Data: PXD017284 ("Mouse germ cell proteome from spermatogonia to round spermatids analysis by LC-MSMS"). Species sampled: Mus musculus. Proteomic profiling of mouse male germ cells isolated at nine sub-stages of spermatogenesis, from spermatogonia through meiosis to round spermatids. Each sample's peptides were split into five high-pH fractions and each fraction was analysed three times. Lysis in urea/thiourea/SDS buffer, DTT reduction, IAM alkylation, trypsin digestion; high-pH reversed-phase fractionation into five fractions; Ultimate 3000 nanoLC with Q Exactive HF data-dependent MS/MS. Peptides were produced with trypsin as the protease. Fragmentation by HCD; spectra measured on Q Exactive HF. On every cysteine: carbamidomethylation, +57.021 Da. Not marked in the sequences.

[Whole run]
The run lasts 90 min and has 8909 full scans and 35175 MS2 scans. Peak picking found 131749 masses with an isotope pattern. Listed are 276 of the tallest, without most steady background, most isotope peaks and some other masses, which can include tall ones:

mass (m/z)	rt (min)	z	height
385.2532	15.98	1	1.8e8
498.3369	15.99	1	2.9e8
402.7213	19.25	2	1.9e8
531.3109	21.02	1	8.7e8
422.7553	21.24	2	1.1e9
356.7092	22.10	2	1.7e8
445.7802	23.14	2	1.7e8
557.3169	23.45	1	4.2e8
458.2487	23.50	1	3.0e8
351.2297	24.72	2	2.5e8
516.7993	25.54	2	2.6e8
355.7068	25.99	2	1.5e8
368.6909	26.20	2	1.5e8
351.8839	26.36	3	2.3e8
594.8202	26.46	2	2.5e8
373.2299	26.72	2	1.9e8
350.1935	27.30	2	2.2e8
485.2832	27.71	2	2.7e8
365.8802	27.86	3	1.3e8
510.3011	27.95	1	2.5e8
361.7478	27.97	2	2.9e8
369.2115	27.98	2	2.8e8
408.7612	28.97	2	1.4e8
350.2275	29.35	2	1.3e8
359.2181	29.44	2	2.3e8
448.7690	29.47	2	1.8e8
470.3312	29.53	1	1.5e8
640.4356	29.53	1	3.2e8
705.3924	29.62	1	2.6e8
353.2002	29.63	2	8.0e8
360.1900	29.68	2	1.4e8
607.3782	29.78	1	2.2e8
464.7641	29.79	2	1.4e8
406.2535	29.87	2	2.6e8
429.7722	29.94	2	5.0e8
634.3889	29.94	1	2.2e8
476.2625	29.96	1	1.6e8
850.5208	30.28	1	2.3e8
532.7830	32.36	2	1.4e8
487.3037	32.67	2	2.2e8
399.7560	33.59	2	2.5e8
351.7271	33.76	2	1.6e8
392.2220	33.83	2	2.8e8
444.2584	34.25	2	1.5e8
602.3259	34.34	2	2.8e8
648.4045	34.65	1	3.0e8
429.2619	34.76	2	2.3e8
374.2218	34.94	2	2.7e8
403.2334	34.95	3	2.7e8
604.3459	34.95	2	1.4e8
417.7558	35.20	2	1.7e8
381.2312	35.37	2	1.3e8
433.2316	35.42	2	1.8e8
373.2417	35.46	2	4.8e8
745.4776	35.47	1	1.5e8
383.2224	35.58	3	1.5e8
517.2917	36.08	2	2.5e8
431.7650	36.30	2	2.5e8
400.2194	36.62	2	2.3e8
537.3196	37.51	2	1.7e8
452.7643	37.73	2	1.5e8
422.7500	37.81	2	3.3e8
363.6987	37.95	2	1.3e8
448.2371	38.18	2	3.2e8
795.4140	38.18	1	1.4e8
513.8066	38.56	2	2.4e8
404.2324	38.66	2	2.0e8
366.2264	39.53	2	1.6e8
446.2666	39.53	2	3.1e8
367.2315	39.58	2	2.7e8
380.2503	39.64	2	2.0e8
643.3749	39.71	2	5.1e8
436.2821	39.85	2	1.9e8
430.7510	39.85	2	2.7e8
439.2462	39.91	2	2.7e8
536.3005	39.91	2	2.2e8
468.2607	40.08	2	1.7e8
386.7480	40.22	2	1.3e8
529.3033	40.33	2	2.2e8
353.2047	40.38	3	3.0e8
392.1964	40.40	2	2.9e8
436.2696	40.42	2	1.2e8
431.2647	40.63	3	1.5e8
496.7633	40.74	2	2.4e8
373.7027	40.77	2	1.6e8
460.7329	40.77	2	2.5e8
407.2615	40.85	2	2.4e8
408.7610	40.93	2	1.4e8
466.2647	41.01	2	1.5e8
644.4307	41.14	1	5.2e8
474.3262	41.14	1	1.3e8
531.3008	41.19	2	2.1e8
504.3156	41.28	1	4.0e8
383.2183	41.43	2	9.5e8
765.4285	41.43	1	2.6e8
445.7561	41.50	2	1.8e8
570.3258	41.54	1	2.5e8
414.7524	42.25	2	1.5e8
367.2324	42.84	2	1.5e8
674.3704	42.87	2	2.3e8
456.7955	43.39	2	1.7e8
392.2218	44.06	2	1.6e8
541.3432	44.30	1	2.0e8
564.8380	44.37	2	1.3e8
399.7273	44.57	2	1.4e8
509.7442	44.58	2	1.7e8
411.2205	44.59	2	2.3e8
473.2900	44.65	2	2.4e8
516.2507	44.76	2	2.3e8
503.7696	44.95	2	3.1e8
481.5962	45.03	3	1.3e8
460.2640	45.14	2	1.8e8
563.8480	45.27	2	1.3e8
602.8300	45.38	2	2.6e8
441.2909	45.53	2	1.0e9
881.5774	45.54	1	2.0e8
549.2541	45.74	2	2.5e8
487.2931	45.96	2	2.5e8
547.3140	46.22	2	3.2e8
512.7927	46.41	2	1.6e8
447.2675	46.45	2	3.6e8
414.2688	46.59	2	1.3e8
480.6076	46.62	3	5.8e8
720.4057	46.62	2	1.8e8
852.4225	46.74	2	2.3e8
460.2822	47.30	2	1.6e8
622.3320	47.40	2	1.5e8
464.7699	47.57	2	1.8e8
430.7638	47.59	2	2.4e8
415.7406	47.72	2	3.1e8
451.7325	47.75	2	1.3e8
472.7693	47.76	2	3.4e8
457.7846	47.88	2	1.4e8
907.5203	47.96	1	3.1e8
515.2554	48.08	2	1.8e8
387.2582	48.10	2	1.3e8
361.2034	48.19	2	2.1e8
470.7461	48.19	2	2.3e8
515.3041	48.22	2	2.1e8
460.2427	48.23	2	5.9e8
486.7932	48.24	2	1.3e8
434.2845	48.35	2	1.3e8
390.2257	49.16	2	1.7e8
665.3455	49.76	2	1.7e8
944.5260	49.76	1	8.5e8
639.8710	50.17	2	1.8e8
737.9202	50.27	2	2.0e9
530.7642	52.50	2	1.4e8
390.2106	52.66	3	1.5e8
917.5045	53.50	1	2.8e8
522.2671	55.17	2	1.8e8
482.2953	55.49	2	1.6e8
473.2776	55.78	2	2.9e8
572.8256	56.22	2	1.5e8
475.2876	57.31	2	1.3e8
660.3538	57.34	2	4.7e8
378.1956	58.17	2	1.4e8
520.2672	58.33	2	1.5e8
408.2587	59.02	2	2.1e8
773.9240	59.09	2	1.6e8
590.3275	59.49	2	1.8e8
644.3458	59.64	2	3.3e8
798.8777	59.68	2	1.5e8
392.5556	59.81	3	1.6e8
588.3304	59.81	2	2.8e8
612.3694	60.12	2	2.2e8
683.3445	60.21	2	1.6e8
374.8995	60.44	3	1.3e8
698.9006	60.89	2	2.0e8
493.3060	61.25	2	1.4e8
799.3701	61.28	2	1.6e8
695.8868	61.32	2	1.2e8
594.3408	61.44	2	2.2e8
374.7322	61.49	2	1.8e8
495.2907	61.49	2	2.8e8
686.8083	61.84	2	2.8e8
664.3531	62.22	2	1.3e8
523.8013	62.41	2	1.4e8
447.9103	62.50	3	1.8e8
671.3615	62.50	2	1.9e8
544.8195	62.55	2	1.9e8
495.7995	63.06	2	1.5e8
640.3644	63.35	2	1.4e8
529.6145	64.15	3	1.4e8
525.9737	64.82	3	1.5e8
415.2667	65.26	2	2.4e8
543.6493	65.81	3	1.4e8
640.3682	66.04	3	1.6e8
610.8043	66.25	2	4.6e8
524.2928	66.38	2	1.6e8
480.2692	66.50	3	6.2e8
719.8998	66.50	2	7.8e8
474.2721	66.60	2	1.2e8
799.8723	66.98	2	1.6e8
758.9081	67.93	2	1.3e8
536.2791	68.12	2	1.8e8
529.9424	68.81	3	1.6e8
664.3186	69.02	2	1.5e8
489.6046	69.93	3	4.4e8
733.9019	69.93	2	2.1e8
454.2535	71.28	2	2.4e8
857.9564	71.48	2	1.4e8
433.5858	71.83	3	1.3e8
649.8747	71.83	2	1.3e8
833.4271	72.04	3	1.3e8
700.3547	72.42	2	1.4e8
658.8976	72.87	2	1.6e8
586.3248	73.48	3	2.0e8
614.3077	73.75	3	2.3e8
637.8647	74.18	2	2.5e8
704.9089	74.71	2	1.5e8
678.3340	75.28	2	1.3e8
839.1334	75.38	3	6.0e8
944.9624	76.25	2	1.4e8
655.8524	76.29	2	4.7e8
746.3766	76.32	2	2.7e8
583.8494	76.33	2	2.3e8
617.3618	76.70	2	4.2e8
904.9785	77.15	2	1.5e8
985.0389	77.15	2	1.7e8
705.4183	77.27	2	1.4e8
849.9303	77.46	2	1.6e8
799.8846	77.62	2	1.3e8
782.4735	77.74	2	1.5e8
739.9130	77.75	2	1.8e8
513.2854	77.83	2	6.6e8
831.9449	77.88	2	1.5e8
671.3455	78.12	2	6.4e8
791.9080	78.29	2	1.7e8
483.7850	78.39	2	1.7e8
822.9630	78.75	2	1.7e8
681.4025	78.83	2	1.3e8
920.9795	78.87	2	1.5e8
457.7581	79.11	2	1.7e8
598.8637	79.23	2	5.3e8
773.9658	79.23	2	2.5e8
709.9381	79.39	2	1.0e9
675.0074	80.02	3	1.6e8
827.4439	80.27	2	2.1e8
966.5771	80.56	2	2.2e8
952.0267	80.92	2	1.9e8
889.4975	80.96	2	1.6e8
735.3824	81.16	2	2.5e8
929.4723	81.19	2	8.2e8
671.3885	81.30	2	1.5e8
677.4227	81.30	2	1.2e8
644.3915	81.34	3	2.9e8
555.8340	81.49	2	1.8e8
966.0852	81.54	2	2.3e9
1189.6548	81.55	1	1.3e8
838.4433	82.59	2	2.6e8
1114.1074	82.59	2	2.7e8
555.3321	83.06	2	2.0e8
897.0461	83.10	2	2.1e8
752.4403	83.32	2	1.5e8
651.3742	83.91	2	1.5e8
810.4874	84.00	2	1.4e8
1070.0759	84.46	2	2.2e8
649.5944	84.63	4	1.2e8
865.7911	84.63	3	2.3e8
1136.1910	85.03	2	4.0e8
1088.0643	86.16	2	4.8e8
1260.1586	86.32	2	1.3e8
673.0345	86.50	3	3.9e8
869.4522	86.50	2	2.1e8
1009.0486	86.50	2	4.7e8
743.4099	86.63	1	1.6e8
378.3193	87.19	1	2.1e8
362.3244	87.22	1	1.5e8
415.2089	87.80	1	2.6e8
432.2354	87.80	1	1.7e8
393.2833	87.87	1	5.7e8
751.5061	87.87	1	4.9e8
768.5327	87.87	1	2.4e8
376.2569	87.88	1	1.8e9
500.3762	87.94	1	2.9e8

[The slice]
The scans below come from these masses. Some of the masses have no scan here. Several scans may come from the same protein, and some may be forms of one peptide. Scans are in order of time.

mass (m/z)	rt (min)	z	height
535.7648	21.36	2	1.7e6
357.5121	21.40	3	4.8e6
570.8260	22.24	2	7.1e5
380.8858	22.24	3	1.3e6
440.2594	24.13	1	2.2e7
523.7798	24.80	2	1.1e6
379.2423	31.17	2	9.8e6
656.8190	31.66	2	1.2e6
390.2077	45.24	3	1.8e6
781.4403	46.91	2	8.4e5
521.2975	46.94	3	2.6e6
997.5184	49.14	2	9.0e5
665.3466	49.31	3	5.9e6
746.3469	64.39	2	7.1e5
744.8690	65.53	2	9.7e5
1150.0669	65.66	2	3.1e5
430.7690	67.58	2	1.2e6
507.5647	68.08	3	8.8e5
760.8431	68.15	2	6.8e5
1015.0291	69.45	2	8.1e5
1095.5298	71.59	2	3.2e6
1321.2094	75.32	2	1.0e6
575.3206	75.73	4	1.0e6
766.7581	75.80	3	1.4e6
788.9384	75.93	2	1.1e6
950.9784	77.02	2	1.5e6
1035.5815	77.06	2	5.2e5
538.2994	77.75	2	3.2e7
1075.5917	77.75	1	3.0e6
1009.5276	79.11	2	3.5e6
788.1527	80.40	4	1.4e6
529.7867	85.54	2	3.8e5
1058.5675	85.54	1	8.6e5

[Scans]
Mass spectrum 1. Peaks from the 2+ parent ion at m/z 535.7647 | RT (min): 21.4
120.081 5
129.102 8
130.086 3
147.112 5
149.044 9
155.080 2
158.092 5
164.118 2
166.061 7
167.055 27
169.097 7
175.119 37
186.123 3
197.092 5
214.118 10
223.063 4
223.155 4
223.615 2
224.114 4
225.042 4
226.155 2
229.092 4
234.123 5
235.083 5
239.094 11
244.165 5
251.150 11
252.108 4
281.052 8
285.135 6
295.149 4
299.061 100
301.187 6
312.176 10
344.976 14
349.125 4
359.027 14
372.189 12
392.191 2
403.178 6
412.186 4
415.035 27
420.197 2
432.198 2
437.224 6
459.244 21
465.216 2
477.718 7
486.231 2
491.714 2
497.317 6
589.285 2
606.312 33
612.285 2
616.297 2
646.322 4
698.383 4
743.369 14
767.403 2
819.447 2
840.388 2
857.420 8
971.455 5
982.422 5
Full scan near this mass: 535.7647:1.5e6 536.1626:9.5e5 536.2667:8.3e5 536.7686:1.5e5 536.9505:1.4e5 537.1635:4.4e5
Labelled peaks:
y1 +R 175.119
y2 +H 312.176
y3 +F 459.244
y4 +F 606.312
y5 +H 743.369
y5++ 372.189
y6 +N 857.420
y7 +N 971.455
y7++ 486.231
b2 +VN 214.118
b4 +NH 465.216
b5 +F 612.285
y1-NH3 158.092
y2-NH3 295.149
y4-NH3 589.285
y6-NH3 840.388
y7-NH3++ 477.718
b2-NH3 197.092
a2 186.123
a4 437.224
internal HFF 432.198
imm. F 120.081
Candidate sequences:
#1 VNNHFFHR (confidence 99%)

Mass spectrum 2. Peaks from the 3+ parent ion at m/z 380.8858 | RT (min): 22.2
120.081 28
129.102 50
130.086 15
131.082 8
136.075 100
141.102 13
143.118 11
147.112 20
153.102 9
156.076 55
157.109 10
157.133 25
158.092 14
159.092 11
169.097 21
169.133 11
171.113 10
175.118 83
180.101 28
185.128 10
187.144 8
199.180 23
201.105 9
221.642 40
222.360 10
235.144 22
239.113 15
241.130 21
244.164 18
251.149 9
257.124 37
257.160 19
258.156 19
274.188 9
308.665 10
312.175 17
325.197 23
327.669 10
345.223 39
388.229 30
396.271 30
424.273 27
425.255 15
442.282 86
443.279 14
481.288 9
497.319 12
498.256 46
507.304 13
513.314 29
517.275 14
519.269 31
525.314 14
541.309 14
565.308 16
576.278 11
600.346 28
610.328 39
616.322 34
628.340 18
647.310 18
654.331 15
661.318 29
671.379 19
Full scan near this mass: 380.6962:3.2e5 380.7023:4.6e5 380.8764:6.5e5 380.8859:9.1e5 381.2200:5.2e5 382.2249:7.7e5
Labelled peaks:
y1 +R 175.118
y2 +V 274.188
y3 +A 345.223
y4 +P 442.282
y4++ 221.642
y5 +A 513.314
y5++ 257.160
y6 +S 600.346
b2 +TR 258.156
b5 +PSV 541.309
b6 +S 628.340
y1-H2O 157.109
y1-NH3 158.092
y4-NH3 425.255
b2-NH3 241.130
b6-H2O 610.328
Candidate sequences:
#1 TRPSVSAPAVR (confidence 99%)

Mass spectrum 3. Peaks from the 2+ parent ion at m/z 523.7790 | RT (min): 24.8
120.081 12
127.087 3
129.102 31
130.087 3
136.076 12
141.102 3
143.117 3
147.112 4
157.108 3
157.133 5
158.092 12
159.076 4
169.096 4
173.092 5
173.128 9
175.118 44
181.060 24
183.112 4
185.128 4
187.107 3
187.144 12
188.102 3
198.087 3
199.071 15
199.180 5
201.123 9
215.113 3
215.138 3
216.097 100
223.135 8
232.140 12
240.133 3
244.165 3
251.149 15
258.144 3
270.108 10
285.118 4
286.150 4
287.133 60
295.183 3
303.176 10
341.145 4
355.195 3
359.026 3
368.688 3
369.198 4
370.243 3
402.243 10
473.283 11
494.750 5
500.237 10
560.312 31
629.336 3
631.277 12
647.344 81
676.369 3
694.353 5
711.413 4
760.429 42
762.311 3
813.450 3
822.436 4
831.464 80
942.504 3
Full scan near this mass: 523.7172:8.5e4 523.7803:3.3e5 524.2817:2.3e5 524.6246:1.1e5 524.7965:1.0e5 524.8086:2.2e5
Labelled peaks:
y1 +R 175.118
y2 +G 232.140
y3 +A 303.176
y4 +V 402.243
y5 +A 473.283
y6 +S 560.312
y7 +S 647.344
y8 +L 760.429
y9 +A 831.464
b2 +SQ 216.097
b3 +A 287.133
y1-H2O 157.108
y1-NH3 158.092
y2-NH3 215.113
y3-NH3 286.150
y7-H2O 629.336
y9-H2O 813.450
y10-NH3 942.504
b2-H2O 198.087
b2-NH3 199.071
b3-NH3 270.108
a2 188.102
internal AL-CO 157.133
internal SA 159.076
internal LS-CO 173.128
internal LS-H2O 183.112
internal AL 185.128
internal LS 201.123
internal SAV-H2O 240.133
internal SAV 258.144
Candidate sequences:
#1 SQALSSAVAGR (confidence 99%)

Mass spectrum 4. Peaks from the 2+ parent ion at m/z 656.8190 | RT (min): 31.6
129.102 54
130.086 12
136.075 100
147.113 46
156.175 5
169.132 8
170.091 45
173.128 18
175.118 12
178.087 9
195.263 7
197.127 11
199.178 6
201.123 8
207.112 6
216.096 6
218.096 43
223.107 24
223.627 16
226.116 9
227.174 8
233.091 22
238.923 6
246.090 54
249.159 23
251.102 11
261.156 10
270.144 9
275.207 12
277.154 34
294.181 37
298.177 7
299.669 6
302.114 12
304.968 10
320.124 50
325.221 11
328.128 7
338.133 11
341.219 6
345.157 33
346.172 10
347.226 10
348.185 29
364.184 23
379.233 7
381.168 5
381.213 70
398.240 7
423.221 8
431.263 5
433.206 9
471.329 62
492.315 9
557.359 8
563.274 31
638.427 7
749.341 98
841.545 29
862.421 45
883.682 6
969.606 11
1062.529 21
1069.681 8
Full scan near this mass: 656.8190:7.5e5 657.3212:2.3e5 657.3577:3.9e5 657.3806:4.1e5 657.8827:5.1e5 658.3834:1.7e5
Labelled peaks:
y1 +K 147.113
y3 +GG 261.156
y4 +S 348.185
y6 +SQ 563.274
y8 +GE 749.341
y9 +I 862.421
y11 +SL 1062.529
b2 +YS 251.102
b3 +S 338.133
y1-H2O 129.102
y1-NH3 130.086
b2-H2O 233.091
b3-H2O 320.124
b4-H2O 433.206
a2 223.107
imm. Y 136.075
Candidate sequences:
#1 YSSLIGESQSGGK (confidence 99%)

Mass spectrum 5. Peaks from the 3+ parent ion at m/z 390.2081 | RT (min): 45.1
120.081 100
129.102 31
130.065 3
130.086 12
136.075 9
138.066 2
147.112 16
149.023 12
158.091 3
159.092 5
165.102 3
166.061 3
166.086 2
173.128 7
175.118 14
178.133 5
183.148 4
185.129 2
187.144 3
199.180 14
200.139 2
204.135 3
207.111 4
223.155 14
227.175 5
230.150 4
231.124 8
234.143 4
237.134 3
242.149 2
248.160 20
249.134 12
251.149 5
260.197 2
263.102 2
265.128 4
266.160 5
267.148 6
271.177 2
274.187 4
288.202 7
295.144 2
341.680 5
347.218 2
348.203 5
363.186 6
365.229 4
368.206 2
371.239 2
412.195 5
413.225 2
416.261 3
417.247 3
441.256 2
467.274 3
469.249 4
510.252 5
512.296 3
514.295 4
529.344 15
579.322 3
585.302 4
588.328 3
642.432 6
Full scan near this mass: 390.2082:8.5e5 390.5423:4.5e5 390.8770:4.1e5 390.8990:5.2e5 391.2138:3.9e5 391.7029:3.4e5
Labelled peaks:
y1 +K 147.112
y2 +T 248.160
y3 +D 363.186
y4 +F 510.252
b2 +KH 266.160
b3 +V 365.229
b4 +F 512.296
y1-H2O 129.102
y1-NH3 130.086
y2-H2O 230.150
b2-NH3 249.134
b3-H2O 347.218
b3-NH3 348.203
internal HV 237.134
internal FD 263.102
internal FF-CO 267.148
internal FF 295.144
imm. F 120.081
Candidate sequences:
#1 KHVFFFDTK (confidence 99%)

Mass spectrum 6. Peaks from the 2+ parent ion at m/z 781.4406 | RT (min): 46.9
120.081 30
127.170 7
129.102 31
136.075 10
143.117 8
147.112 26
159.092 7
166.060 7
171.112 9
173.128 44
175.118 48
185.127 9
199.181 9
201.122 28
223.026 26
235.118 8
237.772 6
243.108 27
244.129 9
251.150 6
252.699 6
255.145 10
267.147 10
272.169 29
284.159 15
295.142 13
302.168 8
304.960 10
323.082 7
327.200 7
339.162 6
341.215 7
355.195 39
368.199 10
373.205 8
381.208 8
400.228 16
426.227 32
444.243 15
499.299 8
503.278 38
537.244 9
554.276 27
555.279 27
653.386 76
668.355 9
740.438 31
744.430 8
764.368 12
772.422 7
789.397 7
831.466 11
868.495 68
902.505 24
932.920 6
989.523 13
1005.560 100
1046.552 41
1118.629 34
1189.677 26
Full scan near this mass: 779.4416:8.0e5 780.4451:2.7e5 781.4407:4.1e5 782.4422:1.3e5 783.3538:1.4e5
Labelled peaks:
y1 +R 175.118
y2 +P 272.169
y3 +Q 400.228
y4 +V 499.299
y6 +QL 740.438
y7 +Q 868.495
y8 +H 1005.560
y8++ 503.278
y9 +I 1118.629
y10 +A 1189.677
b2 +SL 201.122
b3 +T 302.168
b4 +A 373.205
b5 +A 444.243
y2-NH3 255.145
b3-H2O 284.159
b4-H2O 355.195
b5-H2O 426.227
b10-NH3 1046.552
a2 173.128
precursor-H2O++ 772.422
internal AI 185.127
internal TAA 244.129
internal IH 251.150
internal QLV 341.215
Candidate sequences:
#1 SLTAAIHQQLVQPR (confidence 99%)

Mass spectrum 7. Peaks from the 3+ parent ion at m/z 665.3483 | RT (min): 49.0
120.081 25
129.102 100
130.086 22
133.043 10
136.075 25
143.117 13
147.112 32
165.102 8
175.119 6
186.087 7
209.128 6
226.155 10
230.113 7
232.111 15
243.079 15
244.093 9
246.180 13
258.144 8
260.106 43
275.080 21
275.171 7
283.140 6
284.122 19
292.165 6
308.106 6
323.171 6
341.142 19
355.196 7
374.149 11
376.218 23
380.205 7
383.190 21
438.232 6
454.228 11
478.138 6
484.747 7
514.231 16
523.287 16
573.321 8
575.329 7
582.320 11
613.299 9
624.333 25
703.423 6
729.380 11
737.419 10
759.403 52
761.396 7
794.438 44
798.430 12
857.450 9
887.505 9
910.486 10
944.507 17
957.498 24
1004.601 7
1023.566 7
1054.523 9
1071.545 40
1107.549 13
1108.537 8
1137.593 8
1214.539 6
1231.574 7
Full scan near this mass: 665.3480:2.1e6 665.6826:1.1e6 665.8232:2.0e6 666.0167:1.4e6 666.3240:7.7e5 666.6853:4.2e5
Labelled peaks:
y1 +K 147.112
y2 +V 246.180
y7 759.403
y7++ 380.205
y8 +K 887.505
y10 +SY 1137.593
b2 +KP 226.155
b5 +DQI 582.320
b6 +F 729.380
b7 +Q 857.450
b9 +SY 1107.549
y1-H2O 129.102
y1-NH3 130.086
y11-H2O++ 624.333
b2-NH3 209.128
b3-H2O 323.171
internal PGE 284.122
internal PDQ 341.142
internal PGEV 383.190
internal PDQI 454.228
internal PGEVM 514.231
internal PGEVMV 613.299
imm. F 120.081
imm. Y 136.075
Candidate sequences:
#1 KPDQIFQSYKPGEVMVK (confidence 99%)
Further peaks fit a co-eluting peptide: VCNYGLTFTQK (2+, m/z 665.82): b2 260.106, y2 275.171, b3 374.149, y3 376.218, y4 523.287, y6 737.419, y7 794.438, y8 957.498, y9 1071.545, y10 1231.574

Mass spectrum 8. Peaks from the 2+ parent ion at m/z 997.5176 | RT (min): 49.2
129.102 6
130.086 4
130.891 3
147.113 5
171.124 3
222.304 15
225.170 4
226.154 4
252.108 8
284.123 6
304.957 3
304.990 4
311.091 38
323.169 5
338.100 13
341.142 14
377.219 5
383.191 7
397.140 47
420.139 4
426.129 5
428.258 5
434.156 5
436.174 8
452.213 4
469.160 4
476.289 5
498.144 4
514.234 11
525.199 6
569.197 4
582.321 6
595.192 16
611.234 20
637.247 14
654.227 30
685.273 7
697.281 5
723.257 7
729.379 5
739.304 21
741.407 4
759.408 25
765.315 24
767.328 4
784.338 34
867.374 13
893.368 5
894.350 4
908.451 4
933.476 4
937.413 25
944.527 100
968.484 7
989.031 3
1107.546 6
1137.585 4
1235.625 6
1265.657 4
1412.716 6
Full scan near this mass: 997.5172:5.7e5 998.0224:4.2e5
The same neutral mass as scan 7, in a different charge state and at about the same time. Shared peaks include that scan's b2, b5, b6, b9, y1, y7 and y10.
Labelled peaks:
y1 +K 147.113
y3 +MV 377.219
y4 +V 476.289
y7 +PGE 759.408
y10 +SYK 1137.585
y11 +Q 1265.657
y12 +F 1412.716
y16++ 933.476
b2 +KP 226.154
b5 +DQI 582.321
b6 +F 729.379
b9 +QSY 1107.546
b10 +K 1235.625
y1-H2O 129.102
y1-NH3 130.086
y7-H2O 741.407
b3-H2O 323.169
b4-NH3 452.213
Candidate sequences:
#1 KPDQIFQSYKPGEVMVK (confidence 99%)

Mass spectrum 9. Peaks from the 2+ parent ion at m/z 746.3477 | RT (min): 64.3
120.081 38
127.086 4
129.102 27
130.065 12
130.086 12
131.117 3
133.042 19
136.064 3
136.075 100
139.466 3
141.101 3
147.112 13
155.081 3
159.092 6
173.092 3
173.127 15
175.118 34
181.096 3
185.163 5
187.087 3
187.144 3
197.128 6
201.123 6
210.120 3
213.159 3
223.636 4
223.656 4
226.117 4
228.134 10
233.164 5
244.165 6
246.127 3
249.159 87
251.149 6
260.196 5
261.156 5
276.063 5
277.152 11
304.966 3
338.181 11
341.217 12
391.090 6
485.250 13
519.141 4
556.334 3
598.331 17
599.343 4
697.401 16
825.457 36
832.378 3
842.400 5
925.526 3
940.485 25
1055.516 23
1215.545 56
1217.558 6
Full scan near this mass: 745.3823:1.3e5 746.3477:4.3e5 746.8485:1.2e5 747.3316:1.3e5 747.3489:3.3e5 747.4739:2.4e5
Labelled peaks:
y1 +R 175.118
y2 +Y 338.181
y3 +F 485.250
y4 +I 598.331
y5 +V 697.401
y7 +GA 825.457
y8 +D 940.485
y9 +D 1055.516
y10 +C 1215.545
b2 +YI 277.152
a2 249.159
internal VI-CO 185.163
internal VI 213.159
internal GAV 228.134
internal CD 276.063
internal GAVI 341.217
internal CDD 391.090
imm. F 120.081
imm. C(cam) 133.042
imm. Y 136.075
Candidate sequences:
#1 YICDDGAVIFYR (confidence 99%)

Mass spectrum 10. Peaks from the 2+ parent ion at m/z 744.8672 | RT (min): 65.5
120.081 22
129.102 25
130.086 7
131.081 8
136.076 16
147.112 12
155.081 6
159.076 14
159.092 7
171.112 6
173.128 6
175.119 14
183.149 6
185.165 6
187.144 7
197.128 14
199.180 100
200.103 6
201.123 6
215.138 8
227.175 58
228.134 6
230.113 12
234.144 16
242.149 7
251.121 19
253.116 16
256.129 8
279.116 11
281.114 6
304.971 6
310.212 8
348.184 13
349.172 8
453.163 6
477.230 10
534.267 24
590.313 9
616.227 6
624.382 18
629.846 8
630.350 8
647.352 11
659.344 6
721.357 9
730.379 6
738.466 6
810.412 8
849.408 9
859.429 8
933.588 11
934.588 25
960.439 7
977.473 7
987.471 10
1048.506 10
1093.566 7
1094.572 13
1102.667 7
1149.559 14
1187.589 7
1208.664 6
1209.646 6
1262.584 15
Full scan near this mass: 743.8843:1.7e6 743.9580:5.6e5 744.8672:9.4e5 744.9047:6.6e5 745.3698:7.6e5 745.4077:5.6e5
Labelled peaks:
y1 +K 147.112
y2 +S 234.144
y3 +N 348.184
y4 +W 534.267
y5 +I 647.352
y6 +Y 810.412
b2 +LI 227.175
y1-H2O 129.102
y1-NH3 130.086
a2 199.180
internal SSDY 453.163
imm. Y 136.076
imm. W 159.092
Candidate sequences:
#1 LISSDYYIWNSK (confidence 99%)
Further peaks fit a co-eluting peptide: LLLTAQQMLQDSK (2+, m/z 744.90): y3 349.172, y4 477.230, y5 590.313, y6 721.357, y7 849.408, y8 977.473, y9 1048.506, y10 1149.559

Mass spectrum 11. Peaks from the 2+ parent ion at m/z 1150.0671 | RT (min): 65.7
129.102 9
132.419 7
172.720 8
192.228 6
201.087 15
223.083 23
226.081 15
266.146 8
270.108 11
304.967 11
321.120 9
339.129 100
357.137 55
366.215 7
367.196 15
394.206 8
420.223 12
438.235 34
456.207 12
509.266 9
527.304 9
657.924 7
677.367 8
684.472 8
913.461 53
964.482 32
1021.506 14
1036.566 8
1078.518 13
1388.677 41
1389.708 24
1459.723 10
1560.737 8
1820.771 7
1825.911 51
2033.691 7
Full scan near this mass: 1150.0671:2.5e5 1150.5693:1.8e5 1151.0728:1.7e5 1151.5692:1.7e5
Labelled peaks:
y5 509.266
y10 964.482
y11 +G 1021.506
y12 +G 1078.518
y16 1388.677
y17 +A 1459.723
y21 1825.911
y21++ 913.461
b2 +[Acetyl]-AS 201.087
y1-H2O 129.102
b3-H2O 270.108
b4-H2O 357.137
b5-H2O 456.207
internal PPA 266.146
internal PPAT 367.196
internal PPATA 438.235
Candidate sequences:
#1 [Acetyl]-ASSSVPPATAPAAAGGPGPGFGFASK (confidence 90%)

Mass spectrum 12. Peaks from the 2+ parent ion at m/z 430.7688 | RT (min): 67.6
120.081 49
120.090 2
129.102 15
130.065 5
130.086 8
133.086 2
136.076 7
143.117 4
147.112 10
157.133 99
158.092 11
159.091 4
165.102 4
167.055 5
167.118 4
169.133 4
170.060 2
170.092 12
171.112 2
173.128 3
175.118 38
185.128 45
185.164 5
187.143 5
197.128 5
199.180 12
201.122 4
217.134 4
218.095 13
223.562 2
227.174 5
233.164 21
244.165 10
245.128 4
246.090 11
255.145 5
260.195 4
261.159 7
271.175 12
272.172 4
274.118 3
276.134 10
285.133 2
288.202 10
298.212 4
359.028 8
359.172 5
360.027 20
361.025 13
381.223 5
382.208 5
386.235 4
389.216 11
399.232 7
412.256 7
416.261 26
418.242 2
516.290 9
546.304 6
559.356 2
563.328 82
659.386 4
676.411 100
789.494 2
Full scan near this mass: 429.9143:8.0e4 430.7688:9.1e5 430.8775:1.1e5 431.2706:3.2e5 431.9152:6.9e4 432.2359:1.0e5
Labelled peaks:
y1 +R 175.118
y2 +L 288.202
y3 +Q 416.261
y4 +F 563.328
y5 +L 676.411
y6 +L 789.494
b2 +AL 185.128
b3 +L 298.212
y1-NH3 158.092
y2-NH3 271.175
y3-NH3 399.232
y4-NH3 546.304
y5-NH3 659.386
b2-H2O 167.118
a2 157.133
internal LL-CO 199.180
internal LL 227.174
internal LF-CO 233.164
internal LF 261.159
internal FQ 276.134
internal LFQ 389.216
imm. F 120.081
Candidate sequences:
#1 ALLFQLR (confidence 99%)

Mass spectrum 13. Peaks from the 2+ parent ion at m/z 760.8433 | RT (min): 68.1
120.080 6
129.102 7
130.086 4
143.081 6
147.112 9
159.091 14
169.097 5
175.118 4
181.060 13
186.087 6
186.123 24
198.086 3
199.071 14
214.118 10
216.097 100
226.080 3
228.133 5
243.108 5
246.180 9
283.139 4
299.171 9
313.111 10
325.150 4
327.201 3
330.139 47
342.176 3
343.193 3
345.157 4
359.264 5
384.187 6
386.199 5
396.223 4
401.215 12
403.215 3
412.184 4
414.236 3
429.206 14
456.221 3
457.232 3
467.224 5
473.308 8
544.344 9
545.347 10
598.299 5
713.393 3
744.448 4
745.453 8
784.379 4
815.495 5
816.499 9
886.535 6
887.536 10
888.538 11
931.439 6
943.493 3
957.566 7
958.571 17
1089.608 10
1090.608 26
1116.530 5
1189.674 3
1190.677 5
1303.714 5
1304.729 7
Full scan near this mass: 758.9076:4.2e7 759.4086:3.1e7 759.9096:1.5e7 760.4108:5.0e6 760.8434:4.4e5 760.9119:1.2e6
Labelled peaks:
y1 +R 175.118
y5 598.299
y6 +W 784.379
y7 +F 931.439
y9 +GQ 1116.530
y6-NH3++ 384.187
y7-H2O++ 457.232
imm. F 120.080
imm. W 159.091
Candidate sequences:
#1 SMWGQFWSAHQR (confidence 90%)

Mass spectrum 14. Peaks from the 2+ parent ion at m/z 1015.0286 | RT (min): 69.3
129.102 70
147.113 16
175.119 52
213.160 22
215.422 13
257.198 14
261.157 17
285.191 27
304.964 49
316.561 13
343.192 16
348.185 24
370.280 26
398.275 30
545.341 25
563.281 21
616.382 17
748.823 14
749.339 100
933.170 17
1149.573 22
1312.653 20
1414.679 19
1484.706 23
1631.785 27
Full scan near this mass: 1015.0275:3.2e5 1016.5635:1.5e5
Against scan 4, this peptide measures about 716.42 Da heavier. Shared peaks include scan 4's y1, y3, y4, y6 and y8.
Labelled peaks:
y1 +K 147.113
y3 +GG 261.157
y4 +S 348.185
y6 +SQ 563.281
y8 +GE 749.339
y12 1149.573
y13 +Y 1312.653
y15 +AT 1484.706
y16 +F 1631.785
b3 +KGV 285.191
b4 +I 398.275
b5 +F 545.341
b6 +A 616.382
y1-H2O 129.102
a3 257.198
a4 370.280
internal VI 213.160
Candidate sequences:
#1 KGVIFATYSSLIGESQSGGK (confidence 99%)

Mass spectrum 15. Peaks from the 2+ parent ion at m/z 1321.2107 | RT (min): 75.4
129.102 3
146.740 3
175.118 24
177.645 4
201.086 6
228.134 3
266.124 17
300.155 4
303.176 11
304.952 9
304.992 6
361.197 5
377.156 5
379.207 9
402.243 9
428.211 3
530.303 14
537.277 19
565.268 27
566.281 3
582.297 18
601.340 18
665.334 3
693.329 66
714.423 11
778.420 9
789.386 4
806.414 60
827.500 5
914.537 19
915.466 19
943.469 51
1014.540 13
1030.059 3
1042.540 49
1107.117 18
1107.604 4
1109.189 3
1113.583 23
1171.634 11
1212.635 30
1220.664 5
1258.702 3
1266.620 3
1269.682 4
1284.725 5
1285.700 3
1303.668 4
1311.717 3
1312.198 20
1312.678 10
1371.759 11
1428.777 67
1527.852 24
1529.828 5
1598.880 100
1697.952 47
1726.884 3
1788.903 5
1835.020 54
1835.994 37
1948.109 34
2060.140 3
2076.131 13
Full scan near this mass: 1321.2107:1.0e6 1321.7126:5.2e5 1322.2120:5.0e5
Labelled peaks:
y1 +R 175.118
y2 +Q 303.176
y3 +V 402.243
y4 +Q 530.303
y5 +A 601.340
y6 +L 714.423
y7 +I 827.500
y8 +S 914.537
y10 +QE 1171.634
y11 +L 1284.725
y12 +S 1371.759
y13 +G 1428.777
y14 +V 1527.852
y15 +A 1598.880
y16 +V 1697.952
y17 +H 1835.020
y18 +L 1948.109
y19 +Q 2076.131
y20++ +H 1107.117
y22++ +VQ 1220.664
b2 +AE 201.086
b3 +V 300.155
b4 +Q 428.211
b5 +H 565.268
b6 +Q 693.329
b7 +L 806.414
b8 +H 943.469
b9 +V 1042.540
b10 +A 1113.583
b11 +V 1212.635
b12 +G 1269.682
b16 1726.884
y19-NH3++ 1030.059
b7-NH3 789.386
a5 537.277
a6 665.334
a7 778.420
a9 1014.540
precursor-H2O++ 1311.717
precursor-NH3++ 1312.198
internal VQ 228.134
internal QH 266.124
internal HQL 379.207
Candidate sequences:
#1 AEVQHQLHVAVGSLQESILAQVQR at M+1 (confidence 99%)

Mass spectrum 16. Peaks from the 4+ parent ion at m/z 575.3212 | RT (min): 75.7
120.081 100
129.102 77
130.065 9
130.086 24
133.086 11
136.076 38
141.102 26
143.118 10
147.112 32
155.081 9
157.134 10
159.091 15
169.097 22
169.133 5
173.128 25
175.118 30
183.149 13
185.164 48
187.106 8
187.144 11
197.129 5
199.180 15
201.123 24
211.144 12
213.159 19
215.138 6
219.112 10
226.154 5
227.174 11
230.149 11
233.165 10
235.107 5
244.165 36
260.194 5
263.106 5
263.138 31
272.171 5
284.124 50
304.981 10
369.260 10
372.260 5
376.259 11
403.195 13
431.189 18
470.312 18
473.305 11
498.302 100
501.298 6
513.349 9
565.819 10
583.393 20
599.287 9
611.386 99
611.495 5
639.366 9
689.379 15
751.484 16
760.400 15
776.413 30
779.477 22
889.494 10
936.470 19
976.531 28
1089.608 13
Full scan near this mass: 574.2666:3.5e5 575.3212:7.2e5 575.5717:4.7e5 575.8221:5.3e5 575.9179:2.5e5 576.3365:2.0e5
Labelled peaks:
y1 +K 147.112
y2 +P 244.165
y3 +K 372.260
y4 +T 473.305
y6 +SE 689.379
y7 +S 776.413
y8 +L 889.494
y9 +S 976.531
y10 +L 1089.608
y14++ 760.400
b3 +RIV 369.260
b4 +E 498.302
b5 +L 611.386
b7 +PA 779.477
y1-H2O 129.102
y1-NH3 130.086
y2-H2O 226.154
a5 583.393
a7 751.484
internal PA-CO 141.102
internal PA 169.097
internal LS-CO 173.128
internal LP-CO 183.149
internal IV-CO 185.164
internal LS 201.123
internal LP 211.144
internal IV 213.159
internal TK 230.149
internal PAD 284.124
internal PADF 431.189
imm. F 120.081
Candidate sequences:
#1 RIVELPAPADFLSLSSETKPK (confidence 99%)

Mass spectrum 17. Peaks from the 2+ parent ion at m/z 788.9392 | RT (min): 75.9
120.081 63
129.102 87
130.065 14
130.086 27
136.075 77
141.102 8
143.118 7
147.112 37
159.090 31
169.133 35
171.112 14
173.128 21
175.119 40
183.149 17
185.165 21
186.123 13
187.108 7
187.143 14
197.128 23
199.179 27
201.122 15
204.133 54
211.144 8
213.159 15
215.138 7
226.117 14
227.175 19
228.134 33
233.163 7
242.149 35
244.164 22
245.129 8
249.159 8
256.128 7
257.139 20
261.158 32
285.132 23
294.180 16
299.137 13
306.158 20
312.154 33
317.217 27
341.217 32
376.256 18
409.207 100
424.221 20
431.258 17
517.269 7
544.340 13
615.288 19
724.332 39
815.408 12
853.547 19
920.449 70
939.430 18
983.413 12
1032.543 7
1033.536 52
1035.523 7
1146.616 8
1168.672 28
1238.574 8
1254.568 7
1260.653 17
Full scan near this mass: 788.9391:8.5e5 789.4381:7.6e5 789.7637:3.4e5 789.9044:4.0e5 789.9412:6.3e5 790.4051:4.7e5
Labelled peaks:
y1 +K 147.112
y2 +G 204.133
y3 +I 317.217
y4 +N 431.258
y5 +L 544.340
y8 +PVI 853.547
y11 +PSM 1168.672
b3 +PPV 294.180
b4 +D 409.207
b7 +PSM 724.332
b9 +PV 920.449
b10 +I 1033.536
b11 +L 1146.616
b12 +N 1260.653
y1-H2O 129.102
y1-NH3 130.086
y2-H2O 186.123
y2-NH3 187.108
internal PVD 312.154
internal ILN 341.217
Candidate sequences:
#1 PPVDPSMPVILNIGK (confidence 98%)

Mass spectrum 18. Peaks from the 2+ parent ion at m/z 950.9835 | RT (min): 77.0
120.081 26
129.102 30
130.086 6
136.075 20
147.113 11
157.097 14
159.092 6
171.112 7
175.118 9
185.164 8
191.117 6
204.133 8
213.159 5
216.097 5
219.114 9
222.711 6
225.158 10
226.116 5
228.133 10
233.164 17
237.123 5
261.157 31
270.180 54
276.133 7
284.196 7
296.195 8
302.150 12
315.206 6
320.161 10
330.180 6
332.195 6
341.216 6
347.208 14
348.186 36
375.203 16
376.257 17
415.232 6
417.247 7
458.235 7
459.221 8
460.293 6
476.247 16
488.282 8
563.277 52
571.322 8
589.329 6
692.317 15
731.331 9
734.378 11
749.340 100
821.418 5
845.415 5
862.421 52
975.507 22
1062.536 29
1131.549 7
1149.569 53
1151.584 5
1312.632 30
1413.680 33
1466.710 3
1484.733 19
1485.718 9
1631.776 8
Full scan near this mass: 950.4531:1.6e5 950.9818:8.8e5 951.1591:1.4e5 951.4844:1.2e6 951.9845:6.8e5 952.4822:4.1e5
Compared with scan 14, this peptide measures about 128.09 Da lighter. Shared peaks include that scan's y3, y4, y6, y8, y12, y13, y15 and y16. Shifted by that mass: scan 14's b3 to 157.097 (b2 here), b4 to 270.180 (b3 here), b5 to 417.247 (b4 here), b6 to 488.282 (b5 here).
Labelled peaks:
y1 +K 147.113
y2 +G 204.133
y3 +G 261.157
y4 +S 348.186
y5 +Q 476.247
y6 +S 563.277
y7 +E 692.317
y8 +G 749.340
y9 +I 862.421
y10 +L 975.507
y11 +S 1062.536
y12 +S 1149.569
y13 +Y 1312.632
y14 +T 1413.680
y15 +A 1484.733
y16 +F 1631.776
b2 +GV 157.097
b3 +I 270.180
b4 +F 417.247
b5 +A 488.282
b6 +T 589.329
y1-NH3 130.086
y4-H2O 330.180
y5-H2O 458.235
y5-NH3 459.221
y8-H2O 731.331
y12-H2O 1131.549
y15-H2O 1466.710
b6-H2O 571.322
b7-H2O 734.378
b8-H2O 821.418
a2 129.102
a5 460.293
internal IG 171.112
internal VI-CO 185.164
internal FA-CO 191.117
internal VI 213.159
internal SQ 216.097
internal FA 219.114
internal LIG 284.196
internal FAT-H2O 302.150
internal FAT 320.161
internal IFA 332.195
imm. F 120.081
imm. Y 136.075
Candidate sequences:
#1 GVIFATYSSLIGESQSGGK (confidence 99%)

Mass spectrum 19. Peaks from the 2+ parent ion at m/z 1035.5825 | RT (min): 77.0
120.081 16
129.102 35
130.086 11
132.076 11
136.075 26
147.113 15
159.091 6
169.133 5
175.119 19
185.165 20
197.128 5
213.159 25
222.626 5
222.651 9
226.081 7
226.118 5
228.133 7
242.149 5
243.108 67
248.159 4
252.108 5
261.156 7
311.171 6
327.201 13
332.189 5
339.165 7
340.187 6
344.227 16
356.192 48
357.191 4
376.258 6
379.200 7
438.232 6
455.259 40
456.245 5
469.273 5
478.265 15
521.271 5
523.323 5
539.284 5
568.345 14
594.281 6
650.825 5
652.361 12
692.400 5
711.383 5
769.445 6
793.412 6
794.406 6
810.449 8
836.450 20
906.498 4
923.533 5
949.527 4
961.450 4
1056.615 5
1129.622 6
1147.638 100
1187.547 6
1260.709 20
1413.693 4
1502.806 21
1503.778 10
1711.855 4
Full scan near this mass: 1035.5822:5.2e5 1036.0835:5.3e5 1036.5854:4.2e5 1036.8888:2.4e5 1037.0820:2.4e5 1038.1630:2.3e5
Labelled peaks:
y1 +K 147.113
y2 +T 248.159
y3 +M 379.200
y4 +V 478.265
y6 +TI 692.400
y8 +GS 836.450
y9 +L 949.527
y11 +PT 1147.638
y12 +L 1260.709
y14 +NQ 1502.806
b2 +VL 213.159
b3 +N 327.201
b4 +Q 455.259
b5 +I 568.345
b7 +NQ 810.449
b8 +L 923.533
y1-H2O 129.102
y1-NH3 130.086
y11-H2O 1129.622
b4-NH3 438.232
b7-NH3 793.412
b8-NH3 906.498
a2 185.165
internal LN 228.133
internal QI 242.149
internal NQ 243.108
internal LNQ 356.192
internal PTLGS 456.245
internal LNQI 469.273
Candidate sequences:
#1 VLNQINQLPTLGSTIVMTK (confidence 99%)

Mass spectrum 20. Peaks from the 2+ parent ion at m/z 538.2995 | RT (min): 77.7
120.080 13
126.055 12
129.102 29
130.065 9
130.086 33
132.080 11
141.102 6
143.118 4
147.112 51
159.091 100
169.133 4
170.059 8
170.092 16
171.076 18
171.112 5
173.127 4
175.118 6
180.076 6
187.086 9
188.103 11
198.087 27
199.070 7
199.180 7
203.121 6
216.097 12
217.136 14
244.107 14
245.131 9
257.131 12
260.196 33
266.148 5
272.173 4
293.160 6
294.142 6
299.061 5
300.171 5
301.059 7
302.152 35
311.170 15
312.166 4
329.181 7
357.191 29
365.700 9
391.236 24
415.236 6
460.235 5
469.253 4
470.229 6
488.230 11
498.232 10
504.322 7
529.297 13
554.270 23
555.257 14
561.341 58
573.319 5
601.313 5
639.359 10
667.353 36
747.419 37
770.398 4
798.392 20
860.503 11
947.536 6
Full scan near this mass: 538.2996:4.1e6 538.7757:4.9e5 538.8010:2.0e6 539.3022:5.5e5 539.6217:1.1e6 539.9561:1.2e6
Labelled peaks:
y1 +K 147.112
y2 +I 260.196
y3 +M 391.236
y4 +L 504.322
y5 +G 561.341
y6 +W 747.419
y7 +L 860.503
y8 +S 947.536
b2 +QS 216.097
b3 +L 329.181
y1-H2O 129.102
y1-NH3 130.086
y6-NH3++ 365.700
b2-H2O 198.087
b2-NH3 199.070
b3-H2O 311.170
b4-NH3 498.232
b5-H2O 554.270
b5-NH3 555.257
b6-H2O 667.353
b7-H2O 798.392
a2 188.103
precursor-H2O++ 529.297
internal GL-CO 143.118
internal GL 171.112
internal LM-CO 217.136
internal WG 244.107
internal LM 245.131
internal LW-CO 272.173
internal LW 300.171
internal GLM 302.152
internal LWG 357.191
internal GLMI 415.236
internal WGLM 488.230
imm. W 159.091
Candidate sequences:
#1 QSLWGLMIK (confidence 99%)

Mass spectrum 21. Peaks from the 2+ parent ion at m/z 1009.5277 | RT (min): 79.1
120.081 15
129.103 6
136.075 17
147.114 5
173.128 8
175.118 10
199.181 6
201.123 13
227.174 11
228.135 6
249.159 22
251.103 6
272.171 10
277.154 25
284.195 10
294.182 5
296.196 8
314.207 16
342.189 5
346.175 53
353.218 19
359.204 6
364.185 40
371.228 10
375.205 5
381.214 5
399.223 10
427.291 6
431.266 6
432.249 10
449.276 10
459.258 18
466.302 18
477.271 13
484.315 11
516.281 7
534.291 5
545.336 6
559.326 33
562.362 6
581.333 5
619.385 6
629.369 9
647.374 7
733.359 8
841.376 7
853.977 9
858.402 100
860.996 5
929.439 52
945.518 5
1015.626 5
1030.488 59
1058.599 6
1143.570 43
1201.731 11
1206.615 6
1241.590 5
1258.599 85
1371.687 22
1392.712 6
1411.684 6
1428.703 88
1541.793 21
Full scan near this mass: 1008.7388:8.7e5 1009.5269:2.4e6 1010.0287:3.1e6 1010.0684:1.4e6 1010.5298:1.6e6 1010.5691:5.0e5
Labelled peaks:
y1 +R 175.118
y2 +P 272.171
y3 +S 359.204
y8 858.402
y9 +A 929.439
y10 +T 1030.488
y11 +L 1143.570
y12 +D 1258.599
y13 +I 1371.687
y14 +G 1428.703
y15 +L 1541.793
b2 +LY 277.154
b3 +S 364.185
b4 +L 477.271
b6 +LG 647.374
y8-NH3 841.376
y14-NH3 1411.684
b3-H2O 346.175
b4-H2O 459.258
b6-H2O 629.369
a2 249.159
a4 449.276
internal SL-CO 173.128
internal LL-CO 199.181
internal SL 201.123
internal LL 227.174
internal YS 251.103
internal LLG 284.195
internal SLL-H2O 296.196
internal SLL 314.207
internal SLLG 371.228
internal LGID 399.223
imm. Y 136.075
Candidate sequences:
#1 LYSLLGIDLTAPSNNSSPR (confidence 99%)

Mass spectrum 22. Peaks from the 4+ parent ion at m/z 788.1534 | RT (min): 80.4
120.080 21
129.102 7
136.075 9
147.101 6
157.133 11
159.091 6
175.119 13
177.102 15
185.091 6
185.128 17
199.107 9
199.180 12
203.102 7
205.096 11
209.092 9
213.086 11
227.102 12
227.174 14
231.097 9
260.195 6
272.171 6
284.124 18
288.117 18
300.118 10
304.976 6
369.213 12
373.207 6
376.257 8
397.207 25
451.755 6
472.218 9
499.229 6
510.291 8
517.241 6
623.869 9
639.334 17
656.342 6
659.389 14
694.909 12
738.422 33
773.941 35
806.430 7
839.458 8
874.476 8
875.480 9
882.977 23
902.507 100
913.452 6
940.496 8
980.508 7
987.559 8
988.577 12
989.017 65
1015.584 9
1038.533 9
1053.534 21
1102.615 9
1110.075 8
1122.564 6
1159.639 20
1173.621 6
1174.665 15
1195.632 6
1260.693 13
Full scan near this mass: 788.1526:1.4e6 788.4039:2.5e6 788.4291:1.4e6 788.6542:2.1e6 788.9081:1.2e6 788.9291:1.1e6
Labelled peaks:
y1 +R 175.119
y2 +P 272.171
y11++ 623.869
y12++ +A 659.389
y13++ +A 694.909
y14++ +S 738.422
y15++ +A 773.941
y16++ +M 839.458
y17++ +S 882.977
y18++ +D 940.496
y19++ +P 989.017
y20++ +E 1053.534
y21++ +I 1110.075
b2 +GF 205.096
y19-NH3++ 980.508
b6-H2O 517.241
a2 177.102
internal PEG 284.124
internal PDS 300.118
internal PEGL 397.207
internal PEGLI 510.291
internal PEGLIE 639.334
imm. F 120.080
Candidate sequences:
#1 GFGSSVPEGLIEPDSMASAASALHLLSPRPR (confidence 90%)

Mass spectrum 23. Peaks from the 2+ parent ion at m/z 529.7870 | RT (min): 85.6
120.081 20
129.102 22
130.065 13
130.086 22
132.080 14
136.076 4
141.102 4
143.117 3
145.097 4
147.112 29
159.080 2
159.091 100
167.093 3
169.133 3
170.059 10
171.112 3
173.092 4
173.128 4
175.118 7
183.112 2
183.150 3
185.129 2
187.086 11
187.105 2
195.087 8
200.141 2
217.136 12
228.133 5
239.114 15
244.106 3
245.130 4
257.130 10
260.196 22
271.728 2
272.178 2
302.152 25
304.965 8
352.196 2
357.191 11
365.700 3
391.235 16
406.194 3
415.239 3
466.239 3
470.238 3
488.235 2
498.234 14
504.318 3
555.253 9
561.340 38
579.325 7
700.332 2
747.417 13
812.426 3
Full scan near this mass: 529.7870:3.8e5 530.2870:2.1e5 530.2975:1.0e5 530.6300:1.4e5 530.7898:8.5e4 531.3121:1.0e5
Relative to scan 20, the neutral mass is about 17.02 Da lighter. The peaks in common include scan 20's y1, y2, y3, y4, y5 and y6.
Labelled peaks:
y1 +K 147.112
y2 +I 260.196
y3 +M 391.235
y4 +L 504.318
y5 +G 561.340
y6 +W 747.417
b4 498.234
b5 +G 555.253
y1-H2O 129.102
y1-NH3 130.086
y6-NH3++ 365.700
a4 470.238
internal GL-CO 143.117
internal GL 171.112
internal LM-CO 217.136
internal WG 244.106
internal LM 245.130
internal GLM 302.152
internal LWG 357.191
internal GLMI 415.239
imm. W 159.091
Candidate sequences:
#1 [Gln->pyro-Glu]-QSLWGLMIK (confidence 99%)

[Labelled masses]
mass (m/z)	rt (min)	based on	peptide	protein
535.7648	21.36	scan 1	VNNHFFHR	Pip4k2c
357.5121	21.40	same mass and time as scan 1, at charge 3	VNNHFFHR	Pip4k2c
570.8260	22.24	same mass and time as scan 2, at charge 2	TRPSVSAPAVR	Sbno1
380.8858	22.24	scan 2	TRPSVSAPAVR	Sbno1
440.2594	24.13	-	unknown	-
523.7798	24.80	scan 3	SQALSSAVAGR	Edc4
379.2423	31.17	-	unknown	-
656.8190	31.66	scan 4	YSSLIGESQSGGK	Sbno1
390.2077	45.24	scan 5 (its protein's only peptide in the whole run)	KHVFFFDTK	Utp11 (rests on one peptide)
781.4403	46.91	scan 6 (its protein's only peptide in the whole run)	SLTAAIHQQLVQPR	Abr (rests on one peptide)
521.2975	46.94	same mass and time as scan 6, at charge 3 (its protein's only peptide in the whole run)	SLTAAIHQQLVQPR	Abr (rests on one peptide)
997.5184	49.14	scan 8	KPDQIFQSYKPGEVMVK	Usp47
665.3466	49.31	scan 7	KPDQIFQSYKPGEVMVK	Usp47
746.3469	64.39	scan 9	YICDDGAVIFYR	Usp47
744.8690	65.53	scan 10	LISSDYYIWNSK	Ap5m1
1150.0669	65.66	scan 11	[Acetyl]-ASSSVPPATAPAAAGGPGPGFGFASK	Pip4k2c
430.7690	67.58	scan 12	ALLFQLR	Ap5m1
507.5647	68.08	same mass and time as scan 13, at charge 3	SMWGQFWSAHQR	Sbno1
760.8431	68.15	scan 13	SMWGQFWSAHQR	Sbno1
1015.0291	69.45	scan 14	KGVIFATYSSLIGESQSGGK	Sbno1
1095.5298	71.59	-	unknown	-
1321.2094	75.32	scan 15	AEVQHQLHVAVGSLQESILAQVQR at M+1	Edc4
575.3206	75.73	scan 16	RIVELPAPADFLSLSSETKPK	a variant or close relative of Edc4
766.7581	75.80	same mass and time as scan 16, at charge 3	RIVELPAPADFLSLSSETKPK	a variant or close relative of Edc4
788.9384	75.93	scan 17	PPVDPSMPVILNIGK	Dhx9
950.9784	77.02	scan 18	GVIFATYSSLIGESQSGGK	Sbno1
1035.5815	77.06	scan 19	VLNQINQLPTLGSTIVMTK	Sbno1
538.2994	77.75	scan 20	QSLWGLMIK	Eif2b5
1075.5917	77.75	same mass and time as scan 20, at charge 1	QSLWGLMIK	Eif2b5
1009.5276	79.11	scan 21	LYSLLGIDLTAPSNNSSPR	Sbno1
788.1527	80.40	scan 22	GFGSSVPEGLIEPDSMASAASALHLLSPRPR	Edc4 (or a close relative)
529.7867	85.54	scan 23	[Gln->pyro-Glu]-QSLWGLMIK	Eif2b5
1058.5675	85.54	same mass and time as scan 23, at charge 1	[Gln->pyro-Glu]-QSLWGLMIK	Eif2b5

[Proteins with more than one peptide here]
- Scans 1 and 11: 2 peptides of Phosphatidylinositol 5-phosphate 4-kinase type-2 gamma (Pip4k2c, Q91XU3). These scans cover residues 2-27 and 84-91 of its 421 residues.
- Scans 2, 4, 13, 14, 18, 19 and 21: 7 peptides of Protein strawberry notch homolog 1 (Sbno1, Q689Z5). These scans cover residues 87-105, 128-138, 392-411, 586-597 and 675-693 of its 1390 residues.
- Scans 3, 15, 16 and 22: 4 peptides of Enhancer of mRNA-decapping protein 4 (Edc4, Q3UJB9) or of its close relatives.
- Scans 7, 8 and 9: 2 peptides of Ubiquitin carboxyl-terminal hydrolase 47 (Usp47, Q8BY87). These scans cover residues 701-717 and 1308-1319 of its 1376 residues.
- Scans 10 and 12: 2 peptides of AP-5 complex subunit mu-1 (Ap5m1, Q8BJ63). These scans cover residues 54-60 and 467-478 of its 490 residues.